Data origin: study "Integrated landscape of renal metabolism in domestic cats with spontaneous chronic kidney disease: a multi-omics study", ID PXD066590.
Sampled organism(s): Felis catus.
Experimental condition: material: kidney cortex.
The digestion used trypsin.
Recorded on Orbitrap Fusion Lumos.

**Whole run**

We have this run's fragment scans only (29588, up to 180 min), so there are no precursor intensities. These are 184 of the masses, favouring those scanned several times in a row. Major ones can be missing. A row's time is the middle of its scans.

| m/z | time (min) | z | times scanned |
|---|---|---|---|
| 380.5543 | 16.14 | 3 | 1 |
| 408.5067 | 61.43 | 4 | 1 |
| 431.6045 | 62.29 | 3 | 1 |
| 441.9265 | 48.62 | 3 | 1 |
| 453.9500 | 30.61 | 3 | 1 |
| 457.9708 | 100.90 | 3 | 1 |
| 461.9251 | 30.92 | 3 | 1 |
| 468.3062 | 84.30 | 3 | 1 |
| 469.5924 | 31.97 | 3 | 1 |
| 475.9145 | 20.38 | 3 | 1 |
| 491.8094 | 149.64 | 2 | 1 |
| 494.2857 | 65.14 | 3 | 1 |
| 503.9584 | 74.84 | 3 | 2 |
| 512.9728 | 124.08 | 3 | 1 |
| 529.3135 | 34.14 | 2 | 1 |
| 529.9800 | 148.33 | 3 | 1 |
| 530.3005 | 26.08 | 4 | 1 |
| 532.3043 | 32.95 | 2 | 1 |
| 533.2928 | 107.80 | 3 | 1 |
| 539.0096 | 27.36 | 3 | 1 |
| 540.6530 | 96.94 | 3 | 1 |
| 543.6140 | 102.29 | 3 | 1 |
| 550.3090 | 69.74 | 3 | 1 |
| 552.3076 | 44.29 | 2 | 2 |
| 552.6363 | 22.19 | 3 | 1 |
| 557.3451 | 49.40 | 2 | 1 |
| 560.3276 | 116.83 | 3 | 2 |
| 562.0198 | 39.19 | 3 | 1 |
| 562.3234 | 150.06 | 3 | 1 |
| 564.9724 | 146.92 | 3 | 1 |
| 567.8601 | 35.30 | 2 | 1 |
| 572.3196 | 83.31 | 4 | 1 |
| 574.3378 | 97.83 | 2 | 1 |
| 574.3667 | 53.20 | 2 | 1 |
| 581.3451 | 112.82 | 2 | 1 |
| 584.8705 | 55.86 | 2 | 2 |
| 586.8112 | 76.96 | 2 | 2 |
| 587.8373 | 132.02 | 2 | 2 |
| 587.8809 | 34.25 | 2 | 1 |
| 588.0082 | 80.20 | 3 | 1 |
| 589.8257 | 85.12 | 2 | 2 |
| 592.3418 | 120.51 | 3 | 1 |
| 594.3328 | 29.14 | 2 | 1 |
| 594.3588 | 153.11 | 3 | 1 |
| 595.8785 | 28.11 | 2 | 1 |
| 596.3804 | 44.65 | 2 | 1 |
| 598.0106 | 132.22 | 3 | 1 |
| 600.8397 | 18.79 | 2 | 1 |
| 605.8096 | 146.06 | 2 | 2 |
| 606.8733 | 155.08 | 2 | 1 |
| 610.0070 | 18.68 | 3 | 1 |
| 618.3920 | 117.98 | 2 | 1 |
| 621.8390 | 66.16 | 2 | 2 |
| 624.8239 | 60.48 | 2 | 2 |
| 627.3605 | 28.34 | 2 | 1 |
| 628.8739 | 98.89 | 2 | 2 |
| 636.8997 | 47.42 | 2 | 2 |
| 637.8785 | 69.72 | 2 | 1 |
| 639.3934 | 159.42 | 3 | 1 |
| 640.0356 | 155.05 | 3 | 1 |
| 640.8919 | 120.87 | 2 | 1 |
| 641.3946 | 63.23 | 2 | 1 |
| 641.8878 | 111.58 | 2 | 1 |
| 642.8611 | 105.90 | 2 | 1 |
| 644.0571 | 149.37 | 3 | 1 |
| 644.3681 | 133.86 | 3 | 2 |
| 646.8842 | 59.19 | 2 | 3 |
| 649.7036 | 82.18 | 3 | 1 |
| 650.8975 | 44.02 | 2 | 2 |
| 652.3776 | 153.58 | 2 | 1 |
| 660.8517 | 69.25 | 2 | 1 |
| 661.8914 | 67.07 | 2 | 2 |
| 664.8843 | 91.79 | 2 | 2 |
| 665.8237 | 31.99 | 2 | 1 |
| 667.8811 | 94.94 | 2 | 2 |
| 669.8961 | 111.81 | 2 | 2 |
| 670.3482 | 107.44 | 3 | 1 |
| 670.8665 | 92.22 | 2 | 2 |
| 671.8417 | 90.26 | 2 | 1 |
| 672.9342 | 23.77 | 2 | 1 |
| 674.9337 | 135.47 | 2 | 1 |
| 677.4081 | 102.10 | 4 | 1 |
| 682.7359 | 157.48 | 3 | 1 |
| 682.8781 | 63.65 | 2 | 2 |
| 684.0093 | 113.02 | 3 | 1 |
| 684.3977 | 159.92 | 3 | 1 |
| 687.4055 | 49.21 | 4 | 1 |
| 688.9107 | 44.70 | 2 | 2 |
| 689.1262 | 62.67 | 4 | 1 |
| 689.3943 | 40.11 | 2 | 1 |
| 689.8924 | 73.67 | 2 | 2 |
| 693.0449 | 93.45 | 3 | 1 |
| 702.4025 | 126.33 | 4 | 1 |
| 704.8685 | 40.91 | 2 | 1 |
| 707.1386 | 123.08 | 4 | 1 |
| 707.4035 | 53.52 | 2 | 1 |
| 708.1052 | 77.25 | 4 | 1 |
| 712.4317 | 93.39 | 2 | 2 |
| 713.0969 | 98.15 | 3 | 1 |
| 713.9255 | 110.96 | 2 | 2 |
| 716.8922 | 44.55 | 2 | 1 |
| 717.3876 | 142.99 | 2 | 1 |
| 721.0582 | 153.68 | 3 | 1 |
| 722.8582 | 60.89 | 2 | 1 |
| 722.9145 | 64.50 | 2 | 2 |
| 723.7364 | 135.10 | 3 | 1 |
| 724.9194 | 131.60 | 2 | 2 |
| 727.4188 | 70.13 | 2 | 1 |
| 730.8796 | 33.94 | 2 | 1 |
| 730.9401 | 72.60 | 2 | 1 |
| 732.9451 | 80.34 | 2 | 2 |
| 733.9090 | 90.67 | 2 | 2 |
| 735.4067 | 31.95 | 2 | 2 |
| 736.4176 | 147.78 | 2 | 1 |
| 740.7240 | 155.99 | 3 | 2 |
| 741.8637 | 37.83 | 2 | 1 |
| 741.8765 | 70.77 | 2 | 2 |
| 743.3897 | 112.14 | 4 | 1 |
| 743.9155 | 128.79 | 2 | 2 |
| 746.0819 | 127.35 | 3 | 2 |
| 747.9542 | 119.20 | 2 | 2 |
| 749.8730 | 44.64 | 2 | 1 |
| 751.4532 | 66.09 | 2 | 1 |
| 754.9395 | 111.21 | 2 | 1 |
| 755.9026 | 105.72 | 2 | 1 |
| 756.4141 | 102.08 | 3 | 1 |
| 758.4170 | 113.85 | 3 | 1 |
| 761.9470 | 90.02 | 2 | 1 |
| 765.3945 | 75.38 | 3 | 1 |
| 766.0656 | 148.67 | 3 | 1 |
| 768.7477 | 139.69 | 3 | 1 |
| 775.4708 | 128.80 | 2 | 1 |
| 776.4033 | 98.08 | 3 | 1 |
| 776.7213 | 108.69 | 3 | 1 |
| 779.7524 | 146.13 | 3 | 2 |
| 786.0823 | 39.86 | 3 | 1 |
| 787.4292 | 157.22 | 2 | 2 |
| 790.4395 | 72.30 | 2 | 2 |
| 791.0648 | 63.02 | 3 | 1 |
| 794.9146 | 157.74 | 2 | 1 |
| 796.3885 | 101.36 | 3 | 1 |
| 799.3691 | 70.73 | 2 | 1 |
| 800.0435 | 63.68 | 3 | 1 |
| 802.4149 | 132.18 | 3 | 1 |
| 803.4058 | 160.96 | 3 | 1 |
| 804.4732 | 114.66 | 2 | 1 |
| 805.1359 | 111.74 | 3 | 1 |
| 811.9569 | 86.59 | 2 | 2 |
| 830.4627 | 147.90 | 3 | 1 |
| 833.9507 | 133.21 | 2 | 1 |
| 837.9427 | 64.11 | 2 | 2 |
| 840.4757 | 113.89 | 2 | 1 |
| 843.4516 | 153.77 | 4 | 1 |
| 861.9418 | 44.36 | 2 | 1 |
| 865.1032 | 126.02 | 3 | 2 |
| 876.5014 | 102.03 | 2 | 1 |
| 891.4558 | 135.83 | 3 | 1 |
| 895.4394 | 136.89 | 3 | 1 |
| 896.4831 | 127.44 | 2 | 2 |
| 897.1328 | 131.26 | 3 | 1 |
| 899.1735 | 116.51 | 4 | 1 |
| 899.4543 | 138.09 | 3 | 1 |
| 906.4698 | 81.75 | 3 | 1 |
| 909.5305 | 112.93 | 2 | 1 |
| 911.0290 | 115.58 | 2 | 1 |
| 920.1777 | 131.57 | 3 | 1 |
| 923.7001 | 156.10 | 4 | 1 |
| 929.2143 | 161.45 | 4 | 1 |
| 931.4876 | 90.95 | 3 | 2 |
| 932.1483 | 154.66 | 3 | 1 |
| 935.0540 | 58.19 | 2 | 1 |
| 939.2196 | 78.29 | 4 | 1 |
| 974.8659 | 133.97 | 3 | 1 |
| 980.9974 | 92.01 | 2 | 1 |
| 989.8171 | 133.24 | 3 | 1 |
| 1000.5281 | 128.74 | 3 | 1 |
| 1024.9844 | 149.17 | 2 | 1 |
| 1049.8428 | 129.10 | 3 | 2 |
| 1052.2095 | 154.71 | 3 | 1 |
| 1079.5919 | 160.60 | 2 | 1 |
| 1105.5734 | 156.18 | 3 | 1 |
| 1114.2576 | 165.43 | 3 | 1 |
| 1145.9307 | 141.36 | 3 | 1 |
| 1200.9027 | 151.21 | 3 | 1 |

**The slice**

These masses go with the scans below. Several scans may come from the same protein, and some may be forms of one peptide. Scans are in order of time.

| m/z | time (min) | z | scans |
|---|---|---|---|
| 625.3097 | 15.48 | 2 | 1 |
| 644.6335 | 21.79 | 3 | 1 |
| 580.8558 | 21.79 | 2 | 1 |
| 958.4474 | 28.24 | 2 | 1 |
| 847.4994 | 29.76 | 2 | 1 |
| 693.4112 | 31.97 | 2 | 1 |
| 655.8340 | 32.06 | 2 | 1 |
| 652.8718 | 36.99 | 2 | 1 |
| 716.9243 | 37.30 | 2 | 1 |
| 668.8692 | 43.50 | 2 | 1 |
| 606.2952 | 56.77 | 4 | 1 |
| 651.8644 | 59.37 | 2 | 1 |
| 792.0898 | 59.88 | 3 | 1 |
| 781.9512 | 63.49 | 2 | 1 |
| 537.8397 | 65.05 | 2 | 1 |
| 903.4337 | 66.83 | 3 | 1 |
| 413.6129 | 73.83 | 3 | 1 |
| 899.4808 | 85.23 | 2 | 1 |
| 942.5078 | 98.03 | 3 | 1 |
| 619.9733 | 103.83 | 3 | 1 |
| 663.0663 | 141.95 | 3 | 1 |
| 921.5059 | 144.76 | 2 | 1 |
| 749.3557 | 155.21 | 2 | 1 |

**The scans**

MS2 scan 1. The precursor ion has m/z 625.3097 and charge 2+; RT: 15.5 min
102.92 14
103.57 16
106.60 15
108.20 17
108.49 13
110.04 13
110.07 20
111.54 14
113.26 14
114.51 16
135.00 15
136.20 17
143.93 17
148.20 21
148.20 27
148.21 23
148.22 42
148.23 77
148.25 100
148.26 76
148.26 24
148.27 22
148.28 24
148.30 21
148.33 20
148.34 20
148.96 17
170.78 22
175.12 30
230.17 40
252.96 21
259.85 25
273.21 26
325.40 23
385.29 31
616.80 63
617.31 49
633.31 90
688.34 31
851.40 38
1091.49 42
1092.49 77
Proposed sequence: [+229.1629]-ASNDAYHSR (prob. 95%)
Protein: Cystatin C (CST3, D5MTH1)
Explained peaks: 110.07 [imm. H], 175.12 [y1], 230.17 [whole tag], 273.21 [a1], 616.80 [prec-NH3^2+], 617.31 [b4], 633.31 [y5], 688.34 [b5], 851.40 [b6]

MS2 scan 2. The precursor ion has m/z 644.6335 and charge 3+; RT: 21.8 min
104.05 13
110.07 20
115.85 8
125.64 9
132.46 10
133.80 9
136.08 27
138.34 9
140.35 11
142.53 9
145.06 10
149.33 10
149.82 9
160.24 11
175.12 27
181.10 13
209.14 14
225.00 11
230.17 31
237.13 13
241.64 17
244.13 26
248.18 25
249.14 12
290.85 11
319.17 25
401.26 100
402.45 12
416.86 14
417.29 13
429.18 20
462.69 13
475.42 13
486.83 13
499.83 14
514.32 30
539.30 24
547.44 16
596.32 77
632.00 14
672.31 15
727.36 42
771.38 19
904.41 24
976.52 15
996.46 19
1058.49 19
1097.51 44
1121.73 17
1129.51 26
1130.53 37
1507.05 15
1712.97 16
Proposed sequence: SGVYQHVTGEM[+15.9949]MGGHAVR (prob. 95%)
Protein: Cathepsin B (CTSB, A0ABI7WT34)
Explained peaks: 104.05 [imm. M], 110.07 [imm. H], 136.08 [imm. Y], 145.06 [b2], 175.12 [y1], 241.64 [y4^2+], 244.13 [b3], 429.18 [int YQH], 539.30 [y5], 596.32 [y6], 672.31 [b6], 727.36 [y7], 771.38 [b7], 996.46 [y10-CH4SO], 1058.49 [b10], 1097.51 [y11-CH4SO]

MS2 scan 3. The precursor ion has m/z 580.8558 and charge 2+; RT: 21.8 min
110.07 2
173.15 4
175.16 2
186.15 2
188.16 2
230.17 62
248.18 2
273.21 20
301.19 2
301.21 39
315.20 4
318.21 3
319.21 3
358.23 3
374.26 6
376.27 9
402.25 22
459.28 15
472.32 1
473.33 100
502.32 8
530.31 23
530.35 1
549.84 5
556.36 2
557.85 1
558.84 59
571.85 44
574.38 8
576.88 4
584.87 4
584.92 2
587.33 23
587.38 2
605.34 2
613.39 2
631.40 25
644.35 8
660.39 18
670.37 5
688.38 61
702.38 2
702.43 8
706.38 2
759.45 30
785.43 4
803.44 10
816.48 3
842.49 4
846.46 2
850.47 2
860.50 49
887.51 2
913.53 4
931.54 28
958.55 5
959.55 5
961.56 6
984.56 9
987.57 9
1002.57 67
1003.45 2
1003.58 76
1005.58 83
Proposed sequence: [+229.1629]-ATGAGTPK[+229.1629] (prob. 99%)
Protein: a variant or close relative of H15 domain-containing protein (H1-4, A0ABI7XXE7)
Explained peaks: 230.17 [whole tag], 273.21 [a1], 301.21 [b1], 374.26 [a2], 376.27 [y1], 402.25 [b2], 459.28 [b3], 473.33 [y2], 502.32 [a4], 530.31 [b4], 556.36 [y3-H2O], 571.85 [prec-H2O^2+], 574.38 [y3], 587.33 [b5], 613.39 [y4-H2O], 631.40 [y4], 660.39 [a6], 670.37 [b6-H2O], 688.38 [b6], 702.43 [y5], 759.45 [y6], 785.43 [b7], 842.49 [y7-H2O], 860.50 [y7]

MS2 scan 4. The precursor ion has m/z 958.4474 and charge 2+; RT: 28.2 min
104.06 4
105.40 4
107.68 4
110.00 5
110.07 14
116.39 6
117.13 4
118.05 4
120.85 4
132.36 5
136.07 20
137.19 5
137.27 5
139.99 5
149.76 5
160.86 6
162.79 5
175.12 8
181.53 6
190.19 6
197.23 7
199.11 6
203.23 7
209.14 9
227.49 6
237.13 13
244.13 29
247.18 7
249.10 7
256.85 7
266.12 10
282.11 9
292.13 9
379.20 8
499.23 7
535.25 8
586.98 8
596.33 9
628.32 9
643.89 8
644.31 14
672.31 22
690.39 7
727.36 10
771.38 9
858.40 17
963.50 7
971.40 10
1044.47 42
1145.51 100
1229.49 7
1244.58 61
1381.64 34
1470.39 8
Compared with scan 2, this peptide measures about 16.00 Da lighter. Shared peaks include scan 2's b3, b6, b7, y1 and y7.
Proposed sequence: SGVYQHVTGEMMGGHAVR (prob. 99%)
Protein: Cathepsin B (CTSB, A0ABI7WT34)
Explained peaks: 110.07 [imm. H], 136.07 [imm. Y], 175.12 [y1], 209.14 [int HV-CO], 237.13 [int HV], 244.13 [b3], 266.12 [int QH], 292.13 [int YQ], 535.25 [b5], 644.31 [a6], 672.31 [b6], 727.36 [y7], 771.38 [b7], 858.40 [y8], 1044.47 [y10], 1145.51 [y11], 1244.58 [y12], 1381.64 [y13]

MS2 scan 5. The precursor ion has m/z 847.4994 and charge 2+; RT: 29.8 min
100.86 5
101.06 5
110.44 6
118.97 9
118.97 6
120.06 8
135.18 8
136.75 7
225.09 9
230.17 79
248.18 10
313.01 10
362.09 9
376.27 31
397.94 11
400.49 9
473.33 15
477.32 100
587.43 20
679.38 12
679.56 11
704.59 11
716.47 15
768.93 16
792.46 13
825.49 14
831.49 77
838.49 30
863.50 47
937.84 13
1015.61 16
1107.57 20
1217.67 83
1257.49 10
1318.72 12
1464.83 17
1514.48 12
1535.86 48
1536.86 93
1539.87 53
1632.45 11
Proposed sequence: [+229.1629]-K[+229.1629]EDALSDTK[+229.1629] (prob. 99%)
Protein: Clusterin (CLU, A0ABI7ZKA1)
Explained peaks: 230.17 [whole tag], 376.27 [y1], 477.32 [y2], 587.43 [b1], 679.38 [y4], 716.47 [b2], 792.46 [y5], 831.49 [b3], 838.49 [prec-H2O^2+], 863.50 [y6], 1015.61 [b5], 1107.57 [y8], 1217.67 [b7], 1318.72 [b8]

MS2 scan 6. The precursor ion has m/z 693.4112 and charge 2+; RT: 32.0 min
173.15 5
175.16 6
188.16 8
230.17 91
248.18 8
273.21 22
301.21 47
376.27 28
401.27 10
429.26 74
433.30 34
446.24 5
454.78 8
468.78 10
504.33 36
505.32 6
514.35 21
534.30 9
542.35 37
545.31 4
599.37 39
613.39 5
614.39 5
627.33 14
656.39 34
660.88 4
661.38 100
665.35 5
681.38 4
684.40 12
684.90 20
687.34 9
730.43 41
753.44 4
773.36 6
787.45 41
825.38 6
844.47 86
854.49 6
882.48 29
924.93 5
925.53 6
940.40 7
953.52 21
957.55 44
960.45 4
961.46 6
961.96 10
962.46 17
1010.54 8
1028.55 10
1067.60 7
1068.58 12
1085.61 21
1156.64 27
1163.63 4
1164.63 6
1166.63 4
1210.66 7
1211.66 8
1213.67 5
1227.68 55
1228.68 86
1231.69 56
Proposed sequence: [+229.1629]-AQLGGPEAGK[+229.1629] (prob. 99%)
Protein: Heat shock protein beta-1 (HSPB1, M3WWP2)
Explained peaks: 230.17 [whole tag], 273.21 [a1], 301.21 [b1], 376.27 [y1], 401.27 [a2], 429.26 [b2], 433.30 [y2], 504.33 [y3], 514.35 [a3], 534.30 [y9-H2O^2+], 542.35 [b3], 599.37 [b4], 656.39 [b5], 684.40 [prec-H2O^2+], 684.90 [prec-NH3^2+], 730.43 [y5], 753.44 [b6], 787.45 [y6], 844.47 [y7], 854.49 [a7], 882.48 [b7], 925.53 [a8], 953.52 [b8], 957.55 [y8], 1010.54 [b9], 1067.60 [y9-H2O], 1068.58 [y9-NH3], 1085.61 [y9]

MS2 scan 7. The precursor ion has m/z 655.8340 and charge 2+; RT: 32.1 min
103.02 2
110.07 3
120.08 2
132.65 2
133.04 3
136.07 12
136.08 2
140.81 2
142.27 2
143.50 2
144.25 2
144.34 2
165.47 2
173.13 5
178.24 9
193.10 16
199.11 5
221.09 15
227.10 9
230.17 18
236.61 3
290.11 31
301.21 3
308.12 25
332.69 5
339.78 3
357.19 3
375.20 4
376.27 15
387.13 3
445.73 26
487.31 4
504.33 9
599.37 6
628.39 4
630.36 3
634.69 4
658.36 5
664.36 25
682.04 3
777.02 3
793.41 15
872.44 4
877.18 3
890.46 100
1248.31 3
Proposed sequence: none found

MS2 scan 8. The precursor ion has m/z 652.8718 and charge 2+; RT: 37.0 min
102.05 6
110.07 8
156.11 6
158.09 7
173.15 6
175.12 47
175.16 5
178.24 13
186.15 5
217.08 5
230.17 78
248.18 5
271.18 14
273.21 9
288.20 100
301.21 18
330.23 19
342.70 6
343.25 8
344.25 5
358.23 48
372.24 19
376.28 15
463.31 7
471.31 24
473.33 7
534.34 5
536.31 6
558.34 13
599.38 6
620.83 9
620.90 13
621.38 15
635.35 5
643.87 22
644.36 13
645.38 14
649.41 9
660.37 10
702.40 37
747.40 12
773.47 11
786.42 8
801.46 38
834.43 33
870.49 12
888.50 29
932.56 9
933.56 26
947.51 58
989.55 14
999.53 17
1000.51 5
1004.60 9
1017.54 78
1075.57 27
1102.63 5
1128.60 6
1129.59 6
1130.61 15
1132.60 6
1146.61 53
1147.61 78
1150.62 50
Proposed sequence: [+229.1629]-QLSSGVSEIR (prob. 99%)
Protein: Heat shock protein beta-1 (HSPB1, M3WWP2)
Explained peaks: 102.05 [imm. E], 158.09 [y1-NH3], 175.12 [y1], 217.08 [int SE], 230.17 [whole tag], 271.18 [y2-NH3], 288.20 [y2], 330.23 [a1], 358.23 [b1], 471.31 [b2], 558.34 [b3], 643.87 [prec-H2O^2+], 644.36 [prec-NH3^2+], 645.38 [b4], 660.37 [y6], 702.40 [b5], 747.40 [y7], 773.47 [a6], 801.46 [b6], 834.43 [y8], 870.49 [b7-H2O], 888.50 [b7], 947.51 [y9], 989.55 [a8], 999.53 [b8-H2O], 1000.51 [b8-NH3], 1017.54 [b8]

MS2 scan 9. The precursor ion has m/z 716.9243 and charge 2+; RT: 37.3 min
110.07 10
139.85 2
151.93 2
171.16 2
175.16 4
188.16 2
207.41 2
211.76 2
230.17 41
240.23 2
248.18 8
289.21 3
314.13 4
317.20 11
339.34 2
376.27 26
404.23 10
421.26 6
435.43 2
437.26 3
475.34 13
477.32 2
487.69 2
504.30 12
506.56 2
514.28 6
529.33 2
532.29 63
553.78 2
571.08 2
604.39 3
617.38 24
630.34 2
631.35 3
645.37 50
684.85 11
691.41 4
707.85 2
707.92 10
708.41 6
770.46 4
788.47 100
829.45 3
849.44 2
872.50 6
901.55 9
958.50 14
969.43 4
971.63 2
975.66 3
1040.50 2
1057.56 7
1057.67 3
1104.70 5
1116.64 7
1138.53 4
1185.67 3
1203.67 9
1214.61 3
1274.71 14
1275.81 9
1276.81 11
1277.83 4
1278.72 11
Proposed sequence: [+229.1629]-SSQIPSEVK[+229.1629] (prob. 99%)
Protein: FUN14 domain-containing protein 2 (FUNDC2, A0ABI7VTB5)
Explained peaks: 230.17 [whole tag], 289.21 [a1], 314.13 [int PSE], 317.20 [b1], 376.27 [y1], 404.23 [b2], 475.34 [y2], 504.30 [a3], 514.28 [b3-H2O], 532.29 [b3], 604.39 [y3], 617.38 [a4], 645.37 [b4], 691.41 [y4], 707.92 [prec-H2O^2+], 708.41 [prec-NH3^2+], 770.46 [y5-H2O], 788.47 [y5], 829.45 [b6], 901.55 [y6], 958.50 [b7], 1057.56 [b8], 1116.64 [y8]

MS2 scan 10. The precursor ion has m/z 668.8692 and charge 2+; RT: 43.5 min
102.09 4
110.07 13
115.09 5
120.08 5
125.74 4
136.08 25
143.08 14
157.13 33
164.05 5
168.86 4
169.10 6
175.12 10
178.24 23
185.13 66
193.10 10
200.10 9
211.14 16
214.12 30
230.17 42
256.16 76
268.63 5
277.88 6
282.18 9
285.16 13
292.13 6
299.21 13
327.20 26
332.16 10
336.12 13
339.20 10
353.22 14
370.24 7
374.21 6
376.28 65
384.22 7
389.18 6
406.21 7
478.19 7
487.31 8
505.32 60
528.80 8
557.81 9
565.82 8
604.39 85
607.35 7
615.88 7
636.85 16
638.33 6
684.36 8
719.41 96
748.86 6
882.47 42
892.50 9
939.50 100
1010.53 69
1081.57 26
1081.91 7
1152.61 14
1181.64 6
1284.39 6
Proposed sequence: ALAAAGYDVEK[+229.1629] (prob. 99%)
Protein: H15 domain-containing protein (H1-4, A0ABI7XXE7)
Explained peaks: 115.09 [int AA-CO], 136.08 [imm. Y], 143.08 [int AA], 157.13 [a2], 185.13 [b2], 200.10 [int AAG], 214.12 [int AAA], 230.17 [whole tag], 256.16 [b3], 292.13 [int AGY], 299.21 [a4], 327.20 [b4], 336.12 [int GYD], 376.28 [y1], 487.31 [y2-H2O], 505.32 [y2], 604.39 [y3], 719.41 [y4], 882.47 [y5], 939.50 [y6], 1010.53 [y7], 1081.57 [y8], 1152.61 [y9]

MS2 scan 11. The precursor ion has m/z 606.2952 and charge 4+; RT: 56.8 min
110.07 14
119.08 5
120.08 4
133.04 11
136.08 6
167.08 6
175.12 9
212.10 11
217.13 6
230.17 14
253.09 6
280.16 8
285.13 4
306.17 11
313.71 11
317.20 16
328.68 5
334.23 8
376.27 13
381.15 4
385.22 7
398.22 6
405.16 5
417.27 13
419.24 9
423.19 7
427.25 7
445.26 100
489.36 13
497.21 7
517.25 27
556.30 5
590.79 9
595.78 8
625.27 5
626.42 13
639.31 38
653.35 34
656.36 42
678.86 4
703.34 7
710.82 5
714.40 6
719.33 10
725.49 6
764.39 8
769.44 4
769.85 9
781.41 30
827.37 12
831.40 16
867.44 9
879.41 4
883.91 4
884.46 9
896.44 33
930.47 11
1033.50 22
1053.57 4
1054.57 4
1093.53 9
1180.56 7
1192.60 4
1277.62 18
Proposed sequence: [+229.1629]-SQPNLDTC[+57.0215]PFHDQPHLMR (prob. 99%)
Protein: Cystatin C (CST3, D5MTH1)
Explained peaks: 110.07 [imm. H], 120.08 [imm. F], 133.04 [imm. C(cam)], 175.12 [y1], 212.10 [int PN], 230.17 [whole tag], 253.09 [int HD], 285.13 [int FH], 317.20 [b1], 381.15 [int HDQ], 405.16 [int C[+57.0215]PF], 417.27 [a2], 419.24 [y3], 427.25 [b2-H2O], 445.26 [b2], 497.21 [int PFHD], 517.25 [y8^2+], 556.30 [y4], 590.79 [y9^2+], 625.27 [int PFHDQ], 639.31 [y10^2+], 653.35 [y5], 656.36 [b4], 710.82 [y11-NH3^2+], 719.33 [y11^2+], 764.39 [y6-NH3], 769.44 [b5], 769.85 [y12^2+], 781.41 [y6], 827.37 [y13^2+], 867.44 [b6-NH3], 879.41 [y7-NH3], 883.91 [y14^2+], 884.46 [b6], 896.44 [y7], 1033.50 [y8], 1180.56 [y9], 1277.62 [y10]

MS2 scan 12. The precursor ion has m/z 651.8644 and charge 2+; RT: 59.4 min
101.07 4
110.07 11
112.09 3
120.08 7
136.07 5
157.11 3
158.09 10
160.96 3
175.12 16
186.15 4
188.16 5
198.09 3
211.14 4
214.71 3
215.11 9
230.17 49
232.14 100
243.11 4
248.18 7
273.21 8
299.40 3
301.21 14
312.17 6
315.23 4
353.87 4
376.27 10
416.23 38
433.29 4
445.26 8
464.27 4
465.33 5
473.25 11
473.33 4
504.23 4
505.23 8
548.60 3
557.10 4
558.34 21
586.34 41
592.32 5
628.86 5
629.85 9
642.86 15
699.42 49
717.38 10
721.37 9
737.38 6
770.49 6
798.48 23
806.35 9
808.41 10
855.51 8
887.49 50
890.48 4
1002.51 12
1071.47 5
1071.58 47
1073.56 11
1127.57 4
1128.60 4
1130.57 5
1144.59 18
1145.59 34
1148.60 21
Proposed sequence: [+229.1629]-ADGILVGTDGR (prob. 99%)
Protein: PDZK1-interacting protein 1 (PDZK1IP1, A0ABI7YMN2)
Explained peaks: 112.09 [imm. R-NH3], 157.11 [y1-H2O], 158.09 [y1-NH3], 175.12 [y1], 215.11 [y2-NH3], 230.17 [whole tag], 232.14 [y2], 273.21 [a1], 301.21 [b1], 416.23 [b2], 445.26 [a3], 473.25 [b3], 505.23 [y5], 558.34 [a4], 586.34 [b4], 642.86 [prec-H2O^2+], 699.42 [b5], 717.38 [y7], 770.49 [a6], 798.48 [b6], 855.51 [b7], 887.49 [y9], 1002.51 [y10], 1071.58 [b9], 1128.60 [b10]

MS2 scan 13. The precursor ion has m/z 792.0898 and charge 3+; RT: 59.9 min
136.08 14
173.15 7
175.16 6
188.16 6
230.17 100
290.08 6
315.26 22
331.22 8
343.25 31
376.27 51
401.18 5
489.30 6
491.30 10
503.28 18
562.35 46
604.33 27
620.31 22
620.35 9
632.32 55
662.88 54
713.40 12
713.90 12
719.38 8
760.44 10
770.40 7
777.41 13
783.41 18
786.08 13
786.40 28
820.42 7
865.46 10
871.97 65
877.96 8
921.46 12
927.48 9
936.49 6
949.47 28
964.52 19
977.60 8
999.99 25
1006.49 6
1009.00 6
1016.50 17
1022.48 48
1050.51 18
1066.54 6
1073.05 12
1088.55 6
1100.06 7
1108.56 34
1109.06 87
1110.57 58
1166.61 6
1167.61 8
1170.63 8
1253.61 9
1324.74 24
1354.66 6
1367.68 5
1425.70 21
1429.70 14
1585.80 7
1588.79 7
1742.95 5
Proposed sequence: [+229.1629]-IC[+57.0215]EPGYTPSYK[+229.1629]EDK[+229.1629] (prob. 99%)
Protein: Cathepsin B (CTSB, A0ABI7WT34)
Explained peaks: 136.08 [imm. Y], 230.17 [whole tag], 290.08 [int C[+57.0215]E], 315.26 [a1], 343.25 [b1], 376.27 [y1], 489.30 [y4^2+], 491.30 [y2], 503.28 [b2], 604.33 [a3], 632.32 [b3], 662.88 [y7^2+], 713.40 [y8^2+], 713.90 [y8^2+ M+1], 786.08 [prec-H2O^3+], 786.40 [b5], 871.97 [y11^2+], 877.96 [b11^2+], 921.46 [a6], 927.48 [y12-H2O^2+], 936.49 [y12^2+], 949.47 [b6], 977.60 [y4], 999.99 [b13^2+], 1016.50 [y13^2+], 1050.51 [b7], 1324.74 [y7]
Probable second peptide in the scan: [+229.1629]-TSSDVTSDWK[+229.1629], 2+, precursor 792.42. Ions: 562.35 [y2], 620.31 [b4], 719.38 [b5], 820.42 [b6], 865.46 [y5], 964.52 [y6], 1022.48 [b8], 1253.61 [y9]

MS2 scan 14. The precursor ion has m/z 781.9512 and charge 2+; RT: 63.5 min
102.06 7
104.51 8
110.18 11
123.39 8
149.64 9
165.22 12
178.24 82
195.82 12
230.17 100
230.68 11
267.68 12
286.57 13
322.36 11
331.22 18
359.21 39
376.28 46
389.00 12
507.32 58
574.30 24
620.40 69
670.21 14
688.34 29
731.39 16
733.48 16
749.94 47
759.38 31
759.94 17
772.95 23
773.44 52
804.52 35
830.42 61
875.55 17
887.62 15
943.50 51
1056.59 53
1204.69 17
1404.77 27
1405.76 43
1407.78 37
Proposed sequence: [+229.1629]-ETNNAAIIMK[+229.1629] (prob. 99%)
Protein: Glia maturation factor (GMFB, A0ABI7WLN9)
Explained peaks: 102.06 [imm. E], 230.17 [whole tag], 331.22 [a1], 359.21 [b1], 376.28 [y1], 507.32 [y2], 574.30 [b3], 620.40 [y3], 688.34 [b4], 731.39 [a5], 733.48 [y4], 759.38 [b5], 772.95 [prec-H2O^2+], 773.44 [prec-NH3^2+], 804.52 [y5], 830.42 [b6], 875.55 [y6], 943.50 [b7], 1056.59 [b8], 1204.69 [y9]

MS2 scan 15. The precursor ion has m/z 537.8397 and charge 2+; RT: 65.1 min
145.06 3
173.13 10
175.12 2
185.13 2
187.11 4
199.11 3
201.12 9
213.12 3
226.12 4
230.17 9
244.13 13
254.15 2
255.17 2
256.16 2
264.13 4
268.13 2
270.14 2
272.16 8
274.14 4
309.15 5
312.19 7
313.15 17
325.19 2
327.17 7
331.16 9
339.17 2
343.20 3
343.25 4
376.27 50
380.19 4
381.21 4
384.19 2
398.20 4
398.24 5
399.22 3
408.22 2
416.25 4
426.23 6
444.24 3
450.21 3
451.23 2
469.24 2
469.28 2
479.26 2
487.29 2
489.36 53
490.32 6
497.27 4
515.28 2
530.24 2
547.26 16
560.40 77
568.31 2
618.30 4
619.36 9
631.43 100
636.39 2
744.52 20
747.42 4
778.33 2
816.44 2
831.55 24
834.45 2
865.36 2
Proposed sequence: SGVSLAALK[+229.1629] (prob. 99%)
Protein: H15 domain-containing protein (H1-4, A0ABI7XXE7)
Explained peaks: 145.06 [b2], 173.13 [int SL-CO], 185.13 [int LA], 187.11 [int VS], 201.12 [int SL], 226.12 [b3-H2O], 230.17 [whole tag], 244.13 [b3], 254.15 [int SLA-H2O], 256.16 [int LAA], 272.16 [int SLA], 313.15 [b4-H2O], 331.16 [b4], 343.20 [int SLAA], 376.27 [y1], 416.25 [a5], 426.23 [b5-H2O], 444.24 [b5], 487.29 [a6], 489.36 [y2], 497.27 [b6-H2O], 515.28 [b6], 560.40 [y3], 568.31 [b7-H2O], 631.43 [y4], 744.52 [y5], 831.55 [y6]

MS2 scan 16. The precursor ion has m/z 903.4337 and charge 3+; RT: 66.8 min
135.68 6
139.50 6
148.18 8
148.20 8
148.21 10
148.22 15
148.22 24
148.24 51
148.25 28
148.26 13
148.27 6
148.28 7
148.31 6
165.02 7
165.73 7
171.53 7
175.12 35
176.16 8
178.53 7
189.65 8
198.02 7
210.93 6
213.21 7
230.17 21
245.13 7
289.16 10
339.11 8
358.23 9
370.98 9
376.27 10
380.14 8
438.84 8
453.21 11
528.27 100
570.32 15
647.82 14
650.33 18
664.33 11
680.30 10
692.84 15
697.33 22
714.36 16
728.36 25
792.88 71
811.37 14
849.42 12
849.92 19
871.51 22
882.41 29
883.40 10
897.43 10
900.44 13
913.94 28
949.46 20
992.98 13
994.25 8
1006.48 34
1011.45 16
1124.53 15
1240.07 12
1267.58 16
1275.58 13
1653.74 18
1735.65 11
Proposed sequence: [+229.1629]-GSGRPAGGADGSGAGAELEANPFYDR (prob. 90%)
Protein: ATP synthase mitochondrial F1 complex assembly factor 1 (ATPAF1, A0ABI8AAA8)
Explained peaks: 175.12 [y1], 230.17 [whole tag], 245.13 [int PF], 453.21 [y3], 528.27 [b10^2+], 570.32 [b4-NH3], 664.33 [b14^2+], 680.30 [y5-NH3], 692.84 [b15^2+], 697.33 [y5], 728.36 [b16^2+], 792.88 [b17^2+], 811.37 [y6], 849.42 [b18^2+], 849.92 [b18^2+ M+1], 882.41 [y7], 897.43 [prec-H2O^3+], 913.94 [b19^2+], 949.46 [b20^2+], 1006.48 [b21^2+], 1011.45 [y8], 1124.53 [y9], 1267.58 [b25^2+], 1653.74 [y16]

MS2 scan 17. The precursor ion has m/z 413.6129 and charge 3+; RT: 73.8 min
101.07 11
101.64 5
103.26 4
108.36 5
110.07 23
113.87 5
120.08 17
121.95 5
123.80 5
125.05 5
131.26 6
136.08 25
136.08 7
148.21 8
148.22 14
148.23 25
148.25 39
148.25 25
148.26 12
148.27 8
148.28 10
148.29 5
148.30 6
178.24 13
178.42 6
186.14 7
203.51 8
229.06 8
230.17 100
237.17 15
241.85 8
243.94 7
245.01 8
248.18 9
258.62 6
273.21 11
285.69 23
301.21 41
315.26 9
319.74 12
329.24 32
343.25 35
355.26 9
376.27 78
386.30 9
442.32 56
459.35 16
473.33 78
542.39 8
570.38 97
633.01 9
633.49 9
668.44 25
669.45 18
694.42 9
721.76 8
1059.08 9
Proposed sequence: [+229.1629]-VIQVPPK[+229.1629] (prob. 99%)
Protein: Methanethiol oxidase (SELENBP1, A0ABI7Z859)
Explained peaks: 101.07 [imm. Q], 230.17 [whole tag], 237.17 [y2^2+], 285.69 [y3^2+], 329.24 [b1], 376.27 [y1], 442.32 [b2], 473.33 [y2], 542.39 [a3], 570.38 [b3], 669.45 [b4]

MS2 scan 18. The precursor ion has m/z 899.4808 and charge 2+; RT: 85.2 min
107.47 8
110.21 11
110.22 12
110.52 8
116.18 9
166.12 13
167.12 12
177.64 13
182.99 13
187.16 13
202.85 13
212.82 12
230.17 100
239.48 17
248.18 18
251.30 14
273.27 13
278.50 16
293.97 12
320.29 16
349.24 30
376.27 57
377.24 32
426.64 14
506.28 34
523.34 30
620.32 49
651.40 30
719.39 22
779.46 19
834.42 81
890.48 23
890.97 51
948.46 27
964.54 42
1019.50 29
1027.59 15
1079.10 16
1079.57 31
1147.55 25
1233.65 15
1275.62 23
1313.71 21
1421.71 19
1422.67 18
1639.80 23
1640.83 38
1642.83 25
Proposed sequence: [+229.1629]-FENVDNAQQFK[+229.1629] (prob. 99%)
Protein: heme oxygenase (biliverdin-producing) (HMOX2, A0ABI7WGS2)
Explained peaks: 230.17 [whole tag], 349.24 [a1], 376.27 [y1], 377.24 [b1], 506.28 [b2], 523.34 [y2], 620.32 [b3], 651.40 [y3], 719.39 [b4], 779.46 [y4], 834.42 [b5], 890.48 [prec-H2O^2+], 890.97 [prec-NH3^2+], 948.46 [b6], 964.54 [y6], 1019.50 [b7], 1079.57 [y7], 1147.55 [b8], 1275.62 [b9], 1421.71 [y10], 1422.67 [b10]

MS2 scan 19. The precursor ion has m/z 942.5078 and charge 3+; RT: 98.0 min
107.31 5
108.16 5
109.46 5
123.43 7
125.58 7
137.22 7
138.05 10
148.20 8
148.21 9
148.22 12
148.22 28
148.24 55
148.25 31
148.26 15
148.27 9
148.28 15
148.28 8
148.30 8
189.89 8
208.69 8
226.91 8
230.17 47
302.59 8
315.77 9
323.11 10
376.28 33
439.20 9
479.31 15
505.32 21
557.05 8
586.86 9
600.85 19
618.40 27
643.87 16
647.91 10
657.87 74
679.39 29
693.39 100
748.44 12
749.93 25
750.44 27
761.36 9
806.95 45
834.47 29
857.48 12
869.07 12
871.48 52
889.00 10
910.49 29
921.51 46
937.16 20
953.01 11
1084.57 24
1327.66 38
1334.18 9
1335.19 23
Proposed sequence: [+229.1629]-QIK[+229.1629]ENENAINEYSSELEK[+229.1629] (prob. 98%)
Protein: Fibrinogen beta chain (FGB, A0ABI7Z0Z5)
Explained peaks: 230.17 [whole tag], 376.28 [y1], 479.31 [b4^2+], 505.32 [y2], 600.85 [b6^2+], 618.40 [y3], 657.87 [b7^2+], 693.39 [b8^2+], 749.93 [b9^2+], 750.44 [b9^2+ M+1], 806.95 [b10^2+], 834.47 [y5], 871.48 [b11^2+], 921.51 [y6], 953.01 [b12^2+], 1084.57 [y7], 1327.66 [y9]

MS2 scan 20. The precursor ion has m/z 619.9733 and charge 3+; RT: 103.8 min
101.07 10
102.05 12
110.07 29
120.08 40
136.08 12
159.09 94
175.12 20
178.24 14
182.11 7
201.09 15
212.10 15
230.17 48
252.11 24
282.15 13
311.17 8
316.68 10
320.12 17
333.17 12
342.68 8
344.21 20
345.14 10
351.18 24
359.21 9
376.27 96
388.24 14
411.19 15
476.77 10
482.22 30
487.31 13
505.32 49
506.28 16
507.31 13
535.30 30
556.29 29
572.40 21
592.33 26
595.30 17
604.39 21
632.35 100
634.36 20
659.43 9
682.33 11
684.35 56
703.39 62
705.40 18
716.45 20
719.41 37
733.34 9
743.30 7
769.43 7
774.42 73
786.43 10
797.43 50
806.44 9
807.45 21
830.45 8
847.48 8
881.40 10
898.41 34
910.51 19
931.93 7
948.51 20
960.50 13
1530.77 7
Proposed sequence: HNVMISSEWAAPNVFR (prob. 99%)
Protein: Methanethiol oxidase (SELENBP1, A0ABI7Z859)
Explained peaks: 102.05 [imm. E], 110.07 [imm. H], 120.08 [imm. F], 159.09 [imm. W], 175.12 [y1], 212.10 [int PN], 252.11 [b2], 311.17 [int PNV], 316.68 [y5^2+], 333.17 [b3-H2O], 351.18 [b3], 482.22 [b4], 535.30 [y4], 595.30 [b5], 632.35 [y5], 682.33 [b6], 703.39 [y6], 774.42 [y7], 898.41 [b8], 960.50 [y8]

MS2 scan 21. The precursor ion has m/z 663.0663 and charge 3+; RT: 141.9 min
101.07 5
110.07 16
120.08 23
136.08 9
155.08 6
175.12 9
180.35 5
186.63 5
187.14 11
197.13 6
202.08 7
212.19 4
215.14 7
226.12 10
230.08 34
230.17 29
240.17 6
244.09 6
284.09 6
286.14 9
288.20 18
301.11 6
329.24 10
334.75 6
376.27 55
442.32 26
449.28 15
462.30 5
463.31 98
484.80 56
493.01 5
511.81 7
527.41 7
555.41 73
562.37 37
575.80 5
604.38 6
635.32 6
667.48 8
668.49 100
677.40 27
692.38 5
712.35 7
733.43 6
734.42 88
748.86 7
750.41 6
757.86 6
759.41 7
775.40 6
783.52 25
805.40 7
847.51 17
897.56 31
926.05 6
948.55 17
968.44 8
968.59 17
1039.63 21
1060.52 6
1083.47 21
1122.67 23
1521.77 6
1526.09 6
Proposed sequence: [+229.1629]-VLLIN[+0.9840]NAATLGDVSK[+229.1629] (prob. 98%)
Protein: Sepiapterin reductase (SPR, A0ABI7XKL8)
Explained peaks: 187.14 [int TL-CO], 197.13 [int TL-H2O], 202.08 [int N[+0.9840]N-CO], 215.14 [int TL], 230.08 [int N[+0.9840]N], 230.17 [whole tag], 286.14 [int LGD], 301.11 [int N[+0.9840]NA], 329.24 [b1], 376.27 [y1], 442.32 [b2], 463.31 [y2], 527.41 [a3], 555.41 [b3], 562.37 [y3], 668.49 [b4], 677.40 [y4], 734.42 [y5], 783.52 [b5], 847.51 [y6], 897.56 [b6], 948.55 [y7], 968.59 [b7], 1039.63 [b8], 1122.67 [b9-H2O]

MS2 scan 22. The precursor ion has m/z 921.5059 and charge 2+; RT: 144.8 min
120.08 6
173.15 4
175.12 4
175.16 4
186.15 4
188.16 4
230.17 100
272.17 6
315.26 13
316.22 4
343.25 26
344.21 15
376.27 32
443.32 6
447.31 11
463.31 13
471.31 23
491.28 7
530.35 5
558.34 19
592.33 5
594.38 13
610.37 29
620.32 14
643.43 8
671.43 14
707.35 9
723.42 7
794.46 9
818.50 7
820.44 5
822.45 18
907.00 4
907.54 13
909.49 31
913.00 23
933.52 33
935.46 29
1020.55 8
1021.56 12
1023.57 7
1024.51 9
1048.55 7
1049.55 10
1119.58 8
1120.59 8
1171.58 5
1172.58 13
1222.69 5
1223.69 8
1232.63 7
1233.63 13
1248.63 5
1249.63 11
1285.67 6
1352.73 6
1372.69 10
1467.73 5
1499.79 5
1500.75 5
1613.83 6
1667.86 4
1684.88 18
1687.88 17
Proposed sequence: [+229.1629]-NFESLDLAEFAK[+229.1629] (prob. 99%)
Protein: FUN14 domain-containing protein 2 (FUNDC2, A0ABI7VTB5)
Explained peaks: 120.08 [imm. F], 230.17 [whole tag], 316.22 [a1], 344.21 [b1], 376.27 [y1], 447.31 [y2], 491.28 [b2], 592.33 [a3], 594.38 [y3], 620.32 [b3], 707.35 [b4], 723.42 [y4], 794.46 [y5], 820.44 [b5], 907.54 [y6], 935.46 [b6], 1020.55 [a7], 1048.55 [b7], 1119.58 [b8], 1120.59 [b8 M+1], 1222.69 [y9], 1248.63 [b9]

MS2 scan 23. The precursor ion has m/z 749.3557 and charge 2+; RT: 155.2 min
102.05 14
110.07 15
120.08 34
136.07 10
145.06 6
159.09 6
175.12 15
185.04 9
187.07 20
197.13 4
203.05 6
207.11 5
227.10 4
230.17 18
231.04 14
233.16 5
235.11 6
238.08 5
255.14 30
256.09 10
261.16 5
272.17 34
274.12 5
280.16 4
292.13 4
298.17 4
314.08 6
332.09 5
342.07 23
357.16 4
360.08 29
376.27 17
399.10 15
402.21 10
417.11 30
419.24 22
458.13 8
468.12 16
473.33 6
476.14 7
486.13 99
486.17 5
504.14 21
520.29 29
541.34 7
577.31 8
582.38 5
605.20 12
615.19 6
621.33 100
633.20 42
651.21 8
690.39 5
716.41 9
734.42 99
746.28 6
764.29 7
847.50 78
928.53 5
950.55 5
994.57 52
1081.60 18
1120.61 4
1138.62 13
Proposed sequence: unidentified

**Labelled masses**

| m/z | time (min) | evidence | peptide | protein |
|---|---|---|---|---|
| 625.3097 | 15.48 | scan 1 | [+229.1629]-ASNDAYHSR | CST3 |
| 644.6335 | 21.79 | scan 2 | SGVYQHVTGEM[+15.9949]MGGHAVR | CTSB |
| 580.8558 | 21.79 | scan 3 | [+229.1629]-ATGAGTPK[+229.1629] | a variant or close relative of H1-4 |
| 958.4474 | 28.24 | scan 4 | SGVYQHVTGEMMGGHAVR | CTSB |
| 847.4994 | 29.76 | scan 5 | [+229.1629]-K[+229.1629]EDALSDTK[+229.1629] | CLU |
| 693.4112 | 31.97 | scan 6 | [+229.1629]-AQLGGPEAGK[+229.1629] | HSPB1 |
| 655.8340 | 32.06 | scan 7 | unknown | - |
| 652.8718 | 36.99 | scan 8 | [+229.1629]-QLSSGVSEIR | HSPB1 |
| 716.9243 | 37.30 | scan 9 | [+229.1629]-SSQIPSEVK[+229.1629] | FUNDC2 |
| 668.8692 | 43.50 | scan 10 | ALAAAGYDVEK[+229.1629] | H1-4 |
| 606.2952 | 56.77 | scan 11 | [+229.1629]-SQPNLDTC[+57.0215]PFHDQPHLMR | CST3 |
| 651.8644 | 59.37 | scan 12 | [+229.1629]-ADGILVGTDGR | PDZK1IP1 |
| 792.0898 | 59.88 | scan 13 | [+229.1629]-IC[+57.0215]EPGYTPSYK[+229.1629]EDK[+229.1629] | CTSB |
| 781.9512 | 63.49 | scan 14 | [+229.1629]-ETNNAAIIMK[+229.1629] | GMFB |
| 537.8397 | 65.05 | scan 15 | SGVSLAALK[+229.1629] | H1-4 |
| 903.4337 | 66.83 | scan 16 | [+229.1629]-GSGRPAGGADGSGAGAELEANPFYDR | ATPAF1 |
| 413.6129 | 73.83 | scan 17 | [+229.1629]-VIQVPPK[+229.1629] | SELENBP1 |
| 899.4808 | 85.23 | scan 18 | [+229.1629]-FENVDNAQQFK[+229.1629] | HMOX2 |
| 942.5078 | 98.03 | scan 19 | [+229.1629]-QIK[+229.1629]ENENAINEYSSELEK[+229.1629] | FGB |
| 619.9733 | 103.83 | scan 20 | HNVMISSEWAAPNVFR | SELENBP1 |
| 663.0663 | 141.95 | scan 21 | [+229.1629]-VLLIN[+0.9840]NAATLGDVSK[+229.1629] | SPR |
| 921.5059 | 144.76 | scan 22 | [+229.1629]-NFESLDLAEFAK[+229.1629] | FUNDC2 |
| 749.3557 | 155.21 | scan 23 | unknown | - |

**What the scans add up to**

- Scans 1 and 11: 2 peptides of Cystatin C (CST3, D5MTH1). These scans cover residues 64-72 and 103-120 of its 147 residues.
- Scans 2, 4 and 13: 2 peptides of Cathepsin B (CTSB, A0ABI7WT34). These scans cover residues 210-223 and 264-281 of its 339 residues.
- Scans 3, 10 and 15: 3 peptides of H15 domain-containing protein (H1-4, A0ABI7XXE7) or of its close relatives.
- Scans 6 and 8: 2 peptides of Heat shock protein beta-1 (HSPB1, M3WWP2). These scans cover residues 80-89 and 189-198 of its 205 residues.
- Scans 9 and 22: 2 peptides of FUN14 domain-containing protein 2 (FUNDC2, A0ABI7VTB5). These scans cover residues 56-67 and 157-165 of its 195 residues.
- Scans 17 and 20: 2 peptides of Methanethiol oxidase (SELENBP1, A0ABI7Z859). These scans cover residues 205-220 and 299-305 of its 481 residues.